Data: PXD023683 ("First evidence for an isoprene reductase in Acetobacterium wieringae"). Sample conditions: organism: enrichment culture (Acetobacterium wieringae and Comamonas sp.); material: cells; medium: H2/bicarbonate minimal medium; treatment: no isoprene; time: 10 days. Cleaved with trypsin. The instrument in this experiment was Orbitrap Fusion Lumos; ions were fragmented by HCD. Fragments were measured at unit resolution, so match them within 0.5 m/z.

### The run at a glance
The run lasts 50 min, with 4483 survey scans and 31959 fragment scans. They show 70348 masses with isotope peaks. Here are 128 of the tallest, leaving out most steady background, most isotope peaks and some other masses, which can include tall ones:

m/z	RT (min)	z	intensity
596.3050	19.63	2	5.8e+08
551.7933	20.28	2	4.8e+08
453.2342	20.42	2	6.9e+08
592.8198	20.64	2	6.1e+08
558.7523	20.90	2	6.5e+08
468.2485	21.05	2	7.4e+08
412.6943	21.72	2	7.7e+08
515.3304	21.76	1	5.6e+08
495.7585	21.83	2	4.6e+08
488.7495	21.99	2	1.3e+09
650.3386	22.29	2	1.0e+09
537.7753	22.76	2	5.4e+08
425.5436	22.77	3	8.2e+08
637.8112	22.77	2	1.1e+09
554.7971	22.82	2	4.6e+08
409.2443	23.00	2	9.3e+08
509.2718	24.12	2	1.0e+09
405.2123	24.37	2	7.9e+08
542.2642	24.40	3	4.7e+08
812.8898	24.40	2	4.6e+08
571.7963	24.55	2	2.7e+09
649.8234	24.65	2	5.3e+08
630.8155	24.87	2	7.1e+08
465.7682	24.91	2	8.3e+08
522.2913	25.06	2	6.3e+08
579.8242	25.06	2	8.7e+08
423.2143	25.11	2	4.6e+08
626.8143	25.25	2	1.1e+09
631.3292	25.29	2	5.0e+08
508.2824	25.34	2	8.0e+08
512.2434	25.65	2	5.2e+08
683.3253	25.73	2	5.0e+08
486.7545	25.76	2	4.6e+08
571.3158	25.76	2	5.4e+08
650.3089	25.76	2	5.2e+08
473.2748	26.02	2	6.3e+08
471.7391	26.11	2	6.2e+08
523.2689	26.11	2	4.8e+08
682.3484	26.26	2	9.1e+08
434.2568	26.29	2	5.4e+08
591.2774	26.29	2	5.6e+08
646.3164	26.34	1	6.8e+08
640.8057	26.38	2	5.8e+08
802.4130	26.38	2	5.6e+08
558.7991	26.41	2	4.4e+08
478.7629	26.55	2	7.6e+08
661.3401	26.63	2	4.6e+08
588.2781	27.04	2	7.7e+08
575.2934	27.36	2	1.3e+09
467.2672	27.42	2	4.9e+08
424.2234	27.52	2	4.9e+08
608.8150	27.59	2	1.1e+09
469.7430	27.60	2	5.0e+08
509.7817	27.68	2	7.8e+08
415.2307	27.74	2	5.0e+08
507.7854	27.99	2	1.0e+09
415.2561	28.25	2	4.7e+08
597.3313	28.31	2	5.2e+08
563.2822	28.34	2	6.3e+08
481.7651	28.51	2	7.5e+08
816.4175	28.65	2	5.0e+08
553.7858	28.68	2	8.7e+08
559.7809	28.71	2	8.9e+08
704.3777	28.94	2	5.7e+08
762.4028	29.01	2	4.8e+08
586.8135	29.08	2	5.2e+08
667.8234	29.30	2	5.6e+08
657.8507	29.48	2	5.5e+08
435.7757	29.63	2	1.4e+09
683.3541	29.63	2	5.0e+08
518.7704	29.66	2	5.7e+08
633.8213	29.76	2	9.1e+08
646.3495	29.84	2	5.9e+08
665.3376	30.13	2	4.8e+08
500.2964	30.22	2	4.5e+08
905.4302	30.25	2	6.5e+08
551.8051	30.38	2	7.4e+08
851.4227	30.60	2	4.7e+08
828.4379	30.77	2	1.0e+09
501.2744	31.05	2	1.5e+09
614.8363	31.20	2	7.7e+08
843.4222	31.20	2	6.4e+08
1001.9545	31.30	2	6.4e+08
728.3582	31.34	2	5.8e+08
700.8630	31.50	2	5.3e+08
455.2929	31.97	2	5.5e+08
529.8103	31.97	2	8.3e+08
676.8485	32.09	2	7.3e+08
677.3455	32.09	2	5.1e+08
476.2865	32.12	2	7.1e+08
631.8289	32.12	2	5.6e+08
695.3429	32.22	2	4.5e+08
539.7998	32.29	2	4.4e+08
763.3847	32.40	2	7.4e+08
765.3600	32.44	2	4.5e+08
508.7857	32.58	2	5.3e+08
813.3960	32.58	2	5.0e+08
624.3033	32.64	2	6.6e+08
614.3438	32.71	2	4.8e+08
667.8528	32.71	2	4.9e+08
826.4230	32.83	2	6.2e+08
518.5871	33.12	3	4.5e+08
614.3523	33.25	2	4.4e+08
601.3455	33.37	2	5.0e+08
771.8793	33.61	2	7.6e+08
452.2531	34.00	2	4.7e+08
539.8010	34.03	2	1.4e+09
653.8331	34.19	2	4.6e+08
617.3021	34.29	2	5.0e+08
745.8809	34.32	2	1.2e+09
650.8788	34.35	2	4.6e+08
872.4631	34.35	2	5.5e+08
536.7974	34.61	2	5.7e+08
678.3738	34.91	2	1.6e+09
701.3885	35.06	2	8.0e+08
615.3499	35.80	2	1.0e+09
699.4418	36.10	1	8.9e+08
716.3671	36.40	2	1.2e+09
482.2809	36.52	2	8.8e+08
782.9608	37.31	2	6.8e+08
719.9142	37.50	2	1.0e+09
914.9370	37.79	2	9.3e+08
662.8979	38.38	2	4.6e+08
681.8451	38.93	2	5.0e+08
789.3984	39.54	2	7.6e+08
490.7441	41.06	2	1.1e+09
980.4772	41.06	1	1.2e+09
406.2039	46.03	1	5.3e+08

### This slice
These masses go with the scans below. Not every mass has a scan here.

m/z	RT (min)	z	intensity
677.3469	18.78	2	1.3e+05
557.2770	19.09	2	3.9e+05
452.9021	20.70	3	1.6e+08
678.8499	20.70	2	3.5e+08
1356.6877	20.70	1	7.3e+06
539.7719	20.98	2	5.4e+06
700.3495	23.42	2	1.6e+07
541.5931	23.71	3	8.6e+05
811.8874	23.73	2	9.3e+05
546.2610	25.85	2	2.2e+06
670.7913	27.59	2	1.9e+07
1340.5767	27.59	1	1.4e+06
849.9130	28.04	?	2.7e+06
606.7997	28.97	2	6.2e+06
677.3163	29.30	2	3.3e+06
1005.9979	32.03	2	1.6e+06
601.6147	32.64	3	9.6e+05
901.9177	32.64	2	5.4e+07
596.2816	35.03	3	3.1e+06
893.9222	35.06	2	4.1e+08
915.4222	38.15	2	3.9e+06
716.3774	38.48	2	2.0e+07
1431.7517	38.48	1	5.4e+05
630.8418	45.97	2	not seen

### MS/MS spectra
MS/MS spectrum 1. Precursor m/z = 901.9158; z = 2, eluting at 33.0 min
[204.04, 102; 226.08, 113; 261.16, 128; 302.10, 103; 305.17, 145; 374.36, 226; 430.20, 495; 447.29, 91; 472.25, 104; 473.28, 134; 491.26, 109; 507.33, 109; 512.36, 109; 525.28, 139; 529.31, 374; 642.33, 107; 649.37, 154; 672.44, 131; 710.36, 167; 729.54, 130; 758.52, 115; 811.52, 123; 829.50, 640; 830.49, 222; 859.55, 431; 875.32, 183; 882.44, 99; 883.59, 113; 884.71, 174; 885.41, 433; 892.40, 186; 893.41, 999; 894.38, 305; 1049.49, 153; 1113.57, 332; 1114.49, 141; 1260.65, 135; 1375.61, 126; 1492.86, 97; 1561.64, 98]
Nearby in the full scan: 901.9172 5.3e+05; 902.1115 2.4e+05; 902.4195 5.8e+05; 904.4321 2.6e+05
Annotated peaks: y2 204.04 | y3 305.17 | y9²⁺ 447.29 | y5-H2O 473.28 | y5 491.26 | b6-H2O 525.28 | y7 649.37 | b7-H2O 672.44 | a9 882.44 | b9-H2O 892.40 | y9 893.41 | y9+i 894.38 | y11 1113.57 | y11+i 1114.49 | y12 1260.65 | y13 1375.61 | y15 1561.64
Proposed peptide: AGLGEDFGYPM(ox)GTSVTGK [near certain]

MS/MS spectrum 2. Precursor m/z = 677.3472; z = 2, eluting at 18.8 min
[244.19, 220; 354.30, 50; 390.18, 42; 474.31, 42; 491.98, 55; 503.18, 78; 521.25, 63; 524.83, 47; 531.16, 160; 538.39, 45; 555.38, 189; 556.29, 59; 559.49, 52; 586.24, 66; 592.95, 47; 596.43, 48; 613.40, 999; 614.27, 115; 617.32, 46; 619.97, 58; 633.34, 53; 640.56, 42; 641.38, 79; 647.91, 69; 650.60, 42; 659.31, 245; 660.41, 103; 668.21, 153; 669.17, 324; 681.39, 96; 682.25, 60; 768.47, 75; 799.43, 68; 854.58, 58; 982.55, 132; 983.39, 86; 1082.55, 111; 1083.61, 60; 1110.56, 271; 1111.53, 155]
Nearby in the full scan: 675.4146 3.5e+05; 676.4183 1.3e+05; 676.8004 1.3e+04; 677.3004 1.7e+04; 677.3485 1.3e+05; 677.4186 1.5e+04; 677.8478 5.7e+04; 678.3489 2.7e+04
Annotated peaks: y2 244.19 | y3-H2O 354.30 | b5-NH3 538.39 | b5 555.38 | b5+i 556.29 | a6 641.38 | prec-H2O²⁺ 668.21 | y7 799.43 | b8 854.58 | b9 982.55 | b9+i 983.39 | y10-H2O or a10 1082.55 | b10 1110.56 | b10+i 1111.53
Proposed peptide: RPVSN(deam)NQGQQPK [likely]

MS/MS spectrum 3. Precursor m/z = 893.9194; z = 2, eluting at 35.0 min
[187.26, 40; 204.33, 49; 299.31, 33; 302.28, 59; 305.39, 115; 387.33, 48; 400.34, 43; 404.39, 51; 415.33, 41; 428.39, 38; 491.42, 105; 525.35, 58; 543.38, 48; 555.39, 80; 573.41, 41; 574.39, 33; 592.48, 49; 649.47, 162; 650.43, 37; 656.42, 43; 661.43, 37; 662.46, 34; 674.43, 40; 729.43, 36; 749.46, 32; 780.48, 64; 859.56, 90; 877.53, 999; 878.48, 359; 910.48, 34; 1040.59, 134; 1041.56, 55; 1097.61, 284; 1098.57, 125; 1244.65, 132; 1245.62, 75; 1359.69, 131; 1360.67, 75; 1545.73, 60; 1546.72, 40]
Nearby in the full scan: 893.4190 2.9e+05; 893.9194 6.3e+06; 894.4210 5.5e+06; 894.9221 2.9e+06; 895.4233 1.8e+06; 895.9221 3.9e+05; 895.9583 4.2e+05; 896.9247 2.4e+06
Compared with scan 1, this peptide measures about 15.99 Da lighter. Shared peaks include that scan's y2, y3, y5 and y7. Moved by the same mass: that scan's y9 to 877.53, y11 to 1097.61, y12 to 1244.65, y13 to 1359.69, y15 to 1545.73.
Annotated peaks: y2-NH3 187.26 | y2 204.33 | b4 299.31 | y3 305.39 | y4-NH3 387.33 | a5 400.34 | y4 404.39 | b5 428.39 | y5 491.42 | b6-H2O 525.35 | b6 543.38 | y6 592.48 | y7 649.47 | y7+i 650.43 | b8-H2O 729.43 | y8 780.48 | y9-H2O 859.56 | y9 877.53 | y9+i 878.48 | b9 910.48 | y10 1040.59 | y10+i 1041.56 | y11 1097.61 | y11+i 1098.57 | y12 1244.65 | y12+i 1245.62 | y13 1359.69 | y13+i 1360.67 | y15 1545.73 | y15+i 1546.72
Proposed peptide: AGLGEDFGYPMGTSVTGK [near certain]

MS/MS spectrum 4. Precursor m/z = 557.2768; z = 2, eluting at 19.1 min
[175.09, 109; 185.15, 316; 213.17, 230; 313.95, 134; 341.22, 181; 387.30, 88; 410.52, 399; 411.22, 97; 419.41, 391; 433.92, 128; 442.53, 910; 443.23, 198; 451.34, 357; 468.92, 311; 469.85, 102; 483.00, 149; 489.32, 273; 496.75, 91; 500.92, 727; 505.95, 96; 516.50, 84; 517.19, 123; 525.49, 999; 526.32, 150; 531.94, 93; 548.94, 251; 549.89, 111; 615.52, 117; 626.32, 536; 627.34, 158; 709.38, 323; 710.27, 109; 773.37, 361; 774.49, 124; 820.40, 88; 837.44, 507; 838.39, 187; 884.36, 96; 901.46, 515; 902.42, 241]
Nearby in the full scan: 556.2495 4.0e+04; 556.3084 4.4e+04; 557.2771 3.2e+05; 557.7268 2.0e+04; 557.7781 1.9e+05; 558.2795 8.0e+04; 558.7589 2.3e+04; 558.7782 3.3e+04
Annotated peaks: y1 175.09 | a2 185.15 | b2 213.17 | y5²⁺ 313.95 | b3 341.22 | y6²⁺ 387.30 | y7²⁺ 451.34 | y4 489.32 | y8²⁺ 500.92 | y5 626.32 | y5+i 627.34 | y6 773.37 | y6+i 774.49 | y7-NH3 884.36 | y7 901.46 | y7+i 902.42
Proposed peptide: IVQM(ox)HANER [near certain]

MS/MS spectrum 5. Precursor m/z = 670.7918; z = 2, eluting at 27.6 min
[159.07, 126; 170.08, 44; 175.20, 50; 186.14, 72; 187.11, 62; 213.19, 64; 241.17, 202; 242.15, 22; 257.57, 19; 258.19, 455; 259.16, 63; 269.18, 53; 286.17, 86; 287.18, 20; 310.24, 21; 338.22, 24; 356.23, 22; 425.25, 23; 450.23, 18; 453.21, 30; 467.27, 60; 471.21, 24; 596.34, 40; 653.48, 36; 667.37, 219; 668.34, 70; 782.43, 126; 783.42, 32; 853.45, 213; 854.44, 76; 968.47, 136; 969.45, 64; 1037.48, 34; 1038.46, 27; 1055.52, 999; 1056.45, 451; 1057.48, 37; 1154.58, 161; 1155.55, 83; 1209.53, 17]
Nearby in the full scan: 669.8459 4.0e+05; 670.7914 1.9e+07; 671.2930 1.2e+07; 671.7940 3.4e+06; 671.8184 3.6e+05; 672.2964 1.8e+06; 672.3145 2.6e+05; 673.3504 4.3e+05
Annotated peaks: y1 175.20 | a2 258.19 | b2-NH3 269.18 | b2 or y2-H2O 286.17 | b3-NH3 356.23 | y3-NH3 450.23 | y3 467.27 | b4-NH3 471.21 | y4 596.34 | y5 667.37 | y5+i 668.34 | y6 782.43 | y6+i 783.42 | y7 853.45 | y7+i 854.44 | y8 968.47 | y8+i 969.45 | y9 1055.52 | y9+i 1056.45 | y10 1154.58 | y10+i 1155.55
Proposed peptide: WVSDADAEYER [near certain]

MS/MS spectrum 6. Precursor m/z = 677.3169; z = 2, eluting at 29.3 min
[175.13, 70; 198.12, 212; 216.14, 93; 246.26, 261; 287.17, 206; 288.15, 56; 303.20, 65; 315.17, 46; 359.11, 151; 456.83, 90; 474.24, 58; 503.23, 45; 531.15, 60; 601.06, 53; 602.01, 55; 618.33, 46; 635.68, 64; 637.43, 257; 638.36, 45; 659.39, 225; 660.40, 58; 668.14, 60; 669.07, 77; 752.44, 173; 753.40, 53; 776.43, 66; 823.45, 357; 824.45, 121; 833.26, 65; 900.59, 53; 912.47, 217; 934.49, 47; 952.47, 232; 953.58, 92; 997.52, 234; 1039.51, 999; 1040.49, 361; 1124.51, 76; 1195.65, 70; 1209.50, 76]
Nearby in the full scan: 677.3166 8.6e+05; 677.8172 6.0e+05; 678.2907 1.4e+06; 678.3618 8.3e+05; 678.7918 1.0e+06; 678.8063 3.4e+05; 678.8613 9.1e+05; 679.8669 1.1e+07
Annotated peaks: y1 175.13 | b3-H2O 198.12 | b3 216.14 | y2 246.26 | a4 287.17 | b4 315.17 | y4 474.24 | a6 503.23 | b6 531.15 | y5 637.43 | y5+i 638.36 | y6 752.44 | y6+i 753.40 | y7 823.45 | y7+i 824.45 | y8-H2O 934.49 | y8 952.47 | y8+i 953.58 | y9 1039.51 | y9+i 1040.49 | y11 1195.65
Proposed peptide: ASGVSEADYLDAR [near certain]

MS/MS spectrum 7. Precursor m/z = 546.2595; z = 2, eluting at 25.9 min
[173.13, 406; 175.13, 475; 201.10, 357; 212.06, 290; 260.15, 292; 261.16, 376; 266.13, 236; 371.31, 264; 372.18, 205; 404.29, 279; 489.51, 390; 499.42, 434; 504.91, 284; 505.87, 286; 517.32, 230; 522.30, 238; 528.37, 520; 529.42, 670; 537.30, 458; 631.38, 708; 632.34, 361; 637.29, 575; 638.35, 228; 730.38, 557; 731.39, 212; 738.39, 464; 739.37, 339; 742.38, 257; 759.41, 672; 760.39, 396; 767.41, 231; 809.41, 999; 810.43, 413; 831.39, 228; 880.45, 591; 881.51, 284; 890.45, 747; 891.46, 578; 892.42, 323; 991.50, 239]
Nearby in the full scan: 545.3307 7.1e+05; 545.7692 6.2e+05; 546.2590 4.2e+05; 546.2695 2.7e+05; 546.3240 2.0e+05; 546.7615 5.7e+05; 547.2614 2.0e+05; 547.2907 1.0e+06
Annotated peaks: y1 175.13 | b2 212.06 | b3-NH3 266.13 | y9²⁺ 489.51 | y4 522.30 | prec-H2O²⁺ 537.30 | y5 637.29 | y5+i 638.35 | y6 738.39 | a8 742.38 | y7 809.41 | y7+i 810.43 | y8 880.45 | y8+i 881.51
Proposed peptide: NPAATDEAFR [near certain]

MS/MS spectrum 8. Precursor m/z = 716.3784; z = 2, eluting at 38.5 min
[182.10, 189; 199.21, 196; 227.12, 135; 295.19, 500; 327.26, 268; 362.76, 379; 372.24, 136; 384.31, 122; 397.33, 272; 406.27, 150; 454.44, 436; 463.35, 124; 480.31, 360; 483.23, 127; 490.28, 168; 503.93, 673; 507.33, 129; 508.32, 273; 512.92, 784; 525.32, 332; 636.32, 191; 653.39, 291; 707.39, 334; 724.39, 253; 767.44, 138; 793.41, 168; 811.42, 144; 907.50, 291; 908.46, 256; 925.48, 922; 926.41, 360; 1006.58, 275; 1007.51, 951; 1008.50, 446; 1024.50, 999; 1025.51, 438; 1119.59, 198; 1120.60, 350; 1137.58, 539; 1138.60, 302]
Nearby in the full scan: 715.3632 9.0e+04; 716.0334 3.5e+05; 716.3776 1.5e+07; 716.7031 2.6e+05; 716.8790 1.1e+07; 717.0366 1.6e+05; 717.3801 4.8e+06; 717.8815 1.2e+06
Annotated peaks: y1 182.10 | y2 295.19 | y4-NH3 490.28 | y4 507.33 | b5-NH3 508.32 | b5 525.32 | b6-NH3 636.32 | b6 653.39 | prec-H2O²⁺ 707.39 | b7 724.39 | b8-H2O 793.41 | b8 811.42 | y8 907.50 | b9 925.48 | b9+i 926.41 | b10-H2O 1006.58 | b10-NH3 1007.51 | b10-NH3+i 1008.50 | b10 1024.50 | b10+i 1025.51 | b11-H2O 1119.59 | b11-NH3 1120.60 | b11 1137.58 | b11+i 1138.60
Proposed peptide: QEGPIQASNVLIY [near certain]

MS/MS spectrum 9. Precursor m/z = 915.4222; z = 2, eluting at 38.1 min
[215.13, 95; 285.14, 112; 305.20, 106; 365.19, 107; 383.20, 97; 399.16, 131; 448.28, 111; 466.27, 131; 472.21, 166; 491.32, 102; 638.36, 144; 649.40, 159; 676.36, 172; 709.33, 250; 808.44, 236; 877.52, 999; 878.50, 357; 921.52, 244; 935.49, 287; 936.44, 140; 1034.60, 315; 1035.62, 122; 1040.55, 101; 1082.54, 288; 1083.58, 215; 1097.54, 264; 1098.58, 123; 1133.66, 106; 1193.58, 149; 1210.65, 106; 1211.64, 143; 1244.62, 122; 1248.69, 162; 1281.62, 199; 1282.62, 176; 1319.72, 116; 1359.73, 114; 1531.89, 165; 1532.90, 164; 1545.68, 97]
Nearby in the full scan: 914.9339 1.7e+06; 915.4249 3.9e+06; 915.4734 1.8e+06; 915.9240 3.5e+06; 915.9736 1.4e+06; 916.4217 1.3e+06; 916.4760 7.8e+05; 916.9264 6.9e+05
Against scan 3, this peptide measures about 43.01 Da heavier. Recurring here: that scan's y5, y7, y9, y10, y11, y12, y13 and y15.
Annotated peaks: b3 285.14 | y3 305.20 | y5 491.32 | y7 649.40 | y9 877.52 | y9+i 878.50 | b9-H2O 935.49 | b9-H2O+i 936.44 | y10 1040.55 | y11 1097.54 | y11+i 1098.58 | y12 1244.62 | y13 1359.73 | y15 1545.68
Proposed peptide: (carb)-AGLGEDFGYPMGTSVTGK [likely]

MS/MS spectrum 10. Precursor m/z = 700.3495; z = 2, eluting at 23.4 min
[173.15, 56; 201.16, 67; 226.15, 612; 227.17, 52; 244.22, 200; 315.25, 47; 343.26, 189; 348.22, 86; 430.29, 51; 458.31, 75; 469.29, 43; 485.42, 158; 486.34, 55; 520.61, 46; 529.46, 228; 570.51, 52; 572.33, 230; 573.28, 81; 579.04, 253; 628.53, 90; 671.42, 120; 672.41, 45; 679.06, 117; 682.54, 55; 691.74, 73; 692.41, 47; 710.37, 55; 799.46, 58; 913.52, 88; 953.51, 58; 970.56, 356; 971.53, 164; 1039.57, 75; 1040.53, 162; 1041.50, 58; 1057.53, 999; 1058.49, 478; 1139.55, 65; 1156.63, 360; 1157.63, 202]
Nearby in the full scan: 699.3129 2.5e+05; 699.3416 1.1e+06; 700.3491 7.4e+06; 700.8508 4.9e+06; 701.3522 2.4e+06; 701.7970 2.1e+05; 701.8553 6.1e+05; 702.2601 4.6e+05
Annotated peaks: b2-H2O 226.15 | b2 244.22 | a3 315.25 | b3 343.26 | y3 348.22 | b4 430.29 | b5-H2O 469.29 | y4 485.42 | y4+i 486.34 | y10²⁺ 529.46 | y5 572.33 | y5+i 573.28 | y11²⁺ 579.04 | y12²⁺ 628.53 | y6 671.42 | y6+i 672.41 | y7 799.46 | y8 913.52 | y9-NH3 953.51 | y9 970.56 | y9+i 971.53 | y10-H2O 1039.57 | y10-NH3 1040.53 | y10-NH3+i 1041.50 | y10 1057.53 | y10+i 1058.49 | y11 1156.63 | y11+i 1157.63
Proposed peptide: (carb)-TVVSGNQVSHSNK [very likely]

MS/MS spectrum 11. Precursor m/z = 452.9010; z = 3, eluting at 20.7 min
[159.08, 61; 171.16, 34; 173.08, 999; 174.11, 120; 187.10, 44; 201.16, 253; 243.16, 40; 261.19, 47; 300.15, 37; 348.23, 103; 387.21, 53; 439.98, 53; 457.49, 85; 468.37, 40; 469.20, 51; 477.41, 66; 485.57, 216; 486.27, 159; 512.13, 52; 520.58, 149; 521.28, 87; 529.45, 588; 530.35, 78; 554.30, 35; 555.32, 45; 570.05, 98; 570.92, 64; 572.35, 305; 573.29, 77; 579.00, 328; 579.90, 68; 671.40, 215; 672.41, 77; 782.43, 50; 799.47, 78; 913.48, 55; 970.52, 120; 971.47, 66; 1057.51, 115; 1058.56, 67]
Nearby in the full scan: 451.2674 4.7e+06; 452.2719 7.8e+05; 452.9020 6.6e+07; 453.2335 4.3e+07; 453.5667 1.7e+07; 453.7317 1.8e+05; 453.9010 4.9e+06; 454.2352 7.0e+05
Relative to scan 10, the neutral mass is about 43.00 Da lighter. Shared peaks include scan 10's y5, y6, y7, y8, y9, y10, y10²⁺ and y11²⁺. Moved by the same mass: that scan's b2 to 201.16, b3 to 300.15, b4 to 387.21.
Annotated peaks: a2 173.08 | b2 201.16 | y2 261.19 | b3 300.15 | y3 348.23 | b4 387.21 | y8²⁺ 457.49 | y9²⁺ 485.57 | y10-H2O²⁺ 520.58 | y10²⁺ 529.45 | y5-H2O 554.30 | y5-NH3 555.32 | y11-H2O²⁺ 570.05 | y5 572.35 | y5+i 573.29 | y11²⁺ 579.00 | y6 671.40 | y6+i 672.41 | y7-NH3 782.43 | y7 799.47 | y8 913.48 | y9 970.52 | y9+i 971.47 | y10 1057.51 | y10+i 1058.56
Proposed peptide: TVVSGNQVSHSNK [near certain]

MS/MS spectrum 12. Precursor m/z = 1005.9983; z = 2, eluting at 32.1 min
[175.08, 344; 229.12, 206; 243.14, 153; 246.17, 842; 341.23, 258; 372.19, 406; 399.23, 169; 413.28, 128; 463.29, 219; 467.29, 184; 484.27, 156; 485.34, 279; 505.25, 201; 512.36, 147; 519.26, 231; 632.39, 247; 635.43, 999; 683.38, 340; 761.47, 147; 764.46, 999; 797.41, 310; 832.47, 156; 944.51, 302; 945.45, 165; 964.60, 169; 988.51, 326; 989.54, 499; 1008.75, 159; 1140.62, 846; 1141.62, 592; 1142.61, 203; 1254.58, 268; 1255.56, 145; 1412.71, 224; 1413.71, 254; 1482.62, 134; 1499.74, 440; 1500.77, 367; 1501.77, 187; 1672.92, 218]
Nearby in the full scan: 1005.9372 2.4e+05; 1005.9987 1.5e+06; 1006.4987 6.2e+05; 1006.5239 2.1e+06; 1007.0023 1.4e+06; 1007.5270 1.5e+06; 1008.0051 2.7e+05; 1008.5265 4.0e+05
Annotated peaks: b4 399.23 | y5 463.29 | a5 484.27 | b5 512.36 | y7 683.38 | y8 797.41 | y9 944.51 | y9+i 945.45 | y11 1140.62 | y11+i 1141.62 | y12 1254.58 | y12+i 1255.56 | y14 1412.71 | y15-NH3 1482.62 | y15 1499.74 | y15+i 1500.77
Proposed peptide: VANNLSGTNPVFNGYATSGK [very likely]

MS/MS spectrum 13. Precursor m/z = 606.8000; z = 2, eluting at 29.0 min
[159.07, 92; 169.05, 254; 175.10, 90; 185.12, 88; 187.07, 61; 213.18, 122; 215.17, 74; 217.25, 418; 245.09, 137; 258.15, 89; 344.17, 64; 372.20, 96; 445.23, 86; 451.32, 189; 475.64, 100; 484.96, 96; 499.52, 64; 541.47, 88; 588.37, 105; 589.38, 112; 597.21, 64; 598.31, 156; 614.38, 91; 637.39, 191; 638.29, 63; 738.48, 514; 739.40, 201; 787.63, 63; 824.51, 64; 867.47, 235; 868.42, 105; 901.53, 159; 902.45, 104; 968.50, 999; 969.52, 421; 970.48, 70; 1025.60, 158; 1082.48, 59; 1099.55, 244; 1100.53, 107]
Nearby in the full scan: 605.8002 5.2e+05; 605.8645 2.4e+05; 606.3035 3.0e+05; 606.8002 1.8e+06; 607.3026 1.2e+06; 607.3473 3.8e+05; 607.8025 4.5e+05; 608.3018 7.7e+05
Annotated peaks: y1 175.10 | a2 217.25 | b2 245.09 | y3 451.32 | y8²⁺ 484.96 | y9-H2O²⁺ 541.47 | y5 637.39 | y5+i 638.29 | y6 738.48 | y6+i 739.40 | y7 867.47 | y7+i 868.42 | y8 968.50 | y8+i 969.52 | y9-NH3 1082.48 | y9 1099.55 | y9+i 1100.53
Proposed peptide: IMTETGEYIR [toss-up]; LMTETGEYIR [toss-up]

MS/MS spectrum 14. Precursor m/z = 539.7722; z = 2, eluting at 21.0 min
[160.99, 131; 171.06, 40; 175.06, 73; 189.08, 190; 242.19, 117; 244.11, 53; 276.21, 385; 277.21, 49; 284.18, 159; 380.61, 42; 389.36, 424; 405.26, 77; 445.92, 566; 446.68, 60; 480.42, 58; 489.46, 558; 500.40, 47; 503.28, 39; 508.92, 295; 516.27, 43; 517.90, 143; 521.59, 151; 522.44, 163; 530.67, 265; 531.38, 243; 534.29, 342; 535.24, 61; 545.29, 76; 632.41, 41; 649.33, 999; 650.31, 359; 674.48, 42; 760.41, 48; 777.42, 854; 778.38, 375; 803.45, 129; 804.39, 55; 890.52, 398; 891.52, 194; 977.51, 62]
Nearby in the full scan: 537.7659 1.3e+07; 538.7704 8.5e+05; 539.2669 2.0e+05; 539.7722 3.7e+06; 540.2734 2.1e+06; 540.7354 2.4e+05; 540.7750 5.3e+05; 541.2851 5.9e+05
Annotated peaks: a2 160.99 | b2-H2O 171.06 | y1 175.06 | b2 189.08 | y2 276.21 | b3-H2O 284.18 | y6²⁺ 389.36 | y3 405.26 | y7²⁺ 445.92 | y8-H2O²⁺ 480.42 | y8²⁺ 489.46 | y4-H2O 516.27 | prec-H2O²⁺ 530.67 | y4 534.29 | y4+i 535.24 | b5 545.29 | y5-NH3 632.41 | y5 649.33 | y5+i 650.31 | b6 674.48 | y6-NH3 760.41 | y6 777.42 | y6+i 778.38 | b7 803.45 | b7+i 804.39 | y7 890.52 | y7+i 891.52 | y8 977.51
Proposed peptide: TSLKDEETR [near certain]

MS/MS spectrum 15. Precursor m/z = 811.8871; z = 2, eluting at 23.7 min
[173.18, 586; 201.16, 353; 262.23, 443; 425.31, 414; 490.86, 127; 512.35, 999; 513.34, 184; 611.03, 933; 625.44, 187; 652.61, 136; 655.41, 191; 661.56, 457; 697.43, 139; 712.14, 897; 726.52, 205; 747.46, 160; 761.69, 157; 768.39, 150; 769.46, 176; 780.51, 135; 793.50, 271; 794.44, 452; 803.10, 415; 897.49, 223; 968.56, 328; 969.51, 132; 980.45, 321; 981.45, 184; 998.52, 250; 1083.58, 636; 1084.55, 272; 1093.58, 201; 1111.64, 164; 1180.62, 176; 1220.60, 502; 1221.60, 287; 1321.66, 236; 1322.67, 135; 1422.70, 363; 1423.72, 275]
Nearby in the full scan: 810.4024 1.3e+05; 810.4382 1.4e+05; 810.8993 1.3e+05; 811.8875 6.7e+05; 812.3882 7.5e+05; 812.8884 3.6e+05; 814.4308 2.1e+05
Annotated peaks: a2 173.18 | b2 201.16 | y2 262.23 | y3 425.31 | y4 512.35 | y4+i 513.34 | y10²⁺ 611.03 | y5 625.44 | y11-H2O²⁺ 652.61 | b6 655.41 | y11²⁺ 661.56 | y12²⁺ 712.14 | y6 726.52 | y13²⁺ 761.69 | b7 769.46 | prec-H2O²⁺ 803.10 | b8 897.49 | y8 968.56 | y8+i 969.51 | b9-H2O 980.45 | b9-H2O+i 981.45 | b9 998.52 | y9 1083.58 | y9+i 1084.55 | b10-H2O 1093.58 | b10 1111.64 | b11-H2O 1180.62 | y10 1220.60 | y10+i 1221.60 | y11 1321.66 | y11+i 1322.67 | y12 1422.70 | y12+i 1423.72
Proposed peptide: TVTTHDNQTISYDK [near certain]

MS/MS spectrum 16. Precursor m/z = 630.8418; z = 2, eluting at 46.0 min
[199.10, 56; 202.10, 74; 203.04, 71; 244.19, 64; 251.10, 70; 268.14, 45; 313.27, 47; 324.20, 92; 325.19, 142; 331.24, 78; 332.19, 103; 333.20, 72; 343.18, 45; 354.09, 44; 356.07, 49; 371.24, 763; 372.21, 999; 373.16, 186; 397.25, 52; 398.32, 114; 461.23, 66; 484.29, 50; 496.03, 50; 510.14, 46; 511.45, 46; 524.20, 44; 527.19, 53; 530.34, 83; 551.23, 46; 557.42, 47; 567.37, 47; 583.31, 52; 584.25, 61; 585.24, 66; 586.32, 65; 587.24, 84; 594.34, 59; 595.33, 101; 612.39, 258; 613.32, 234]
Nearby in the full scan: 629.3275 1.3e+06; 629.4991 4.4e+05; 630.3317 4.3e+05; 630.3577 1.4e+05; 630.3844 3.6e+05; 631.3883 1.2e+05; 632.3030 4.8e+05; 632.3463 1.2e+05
Annotated peaks: -
Proposed peptide: no reliable match

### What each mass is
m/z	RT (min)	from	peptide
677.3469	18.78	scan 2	RPVSN(deam)NQGQQPK (uncertain)
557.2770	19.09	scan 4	IVQM(ox)HANER
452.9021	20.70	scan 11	TVVSGNQVSHSNK
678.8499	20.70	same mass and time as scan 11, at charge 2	TVVSGNQVSHSNK
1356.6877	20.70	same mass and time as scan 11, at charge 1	TVVSGNQVSHSNK
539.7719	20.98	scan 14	TSLKDEETR
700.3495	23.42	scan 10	(carb)-TVVSGNQVSHSNK
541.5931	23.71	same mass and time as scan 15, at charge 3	TVTTHDNQTISYDK
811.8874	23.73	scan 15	TVTTHDNQTISYDK
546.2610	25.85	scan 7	NPAATDEAFR
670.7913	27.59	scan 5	WVSDADAEYER
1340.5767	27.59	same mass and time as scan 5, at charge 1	WVSDADAEYER
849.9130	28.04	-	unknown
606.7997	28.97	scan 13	IMTETGEYIR (I or L uncertain)
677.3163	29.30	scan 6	ASGVSEADYLDAR
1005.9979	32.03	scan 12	VANNLSGTNPVFNGYATSGK
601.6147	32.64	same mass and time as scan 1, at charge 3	AGLGEDFGYPM(ox)GTSVTGK
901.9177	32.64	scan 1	AGLGEDFGYPM(ox)GTSVTGK
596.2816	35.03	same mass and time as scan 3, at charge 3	AGLGEDFGYPMGTSVTGK
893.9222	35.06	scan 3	AGLGEDFGYPMGTSVTGK
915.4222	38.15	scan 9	(carb)-AGLGEDFGYPMGTSVTGK (uncertain)
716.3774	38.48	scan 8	QEGPIQASNVLIY
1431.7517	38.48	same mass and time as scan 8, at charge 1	QEGPIQASNVLIY
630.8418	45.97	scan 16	unknown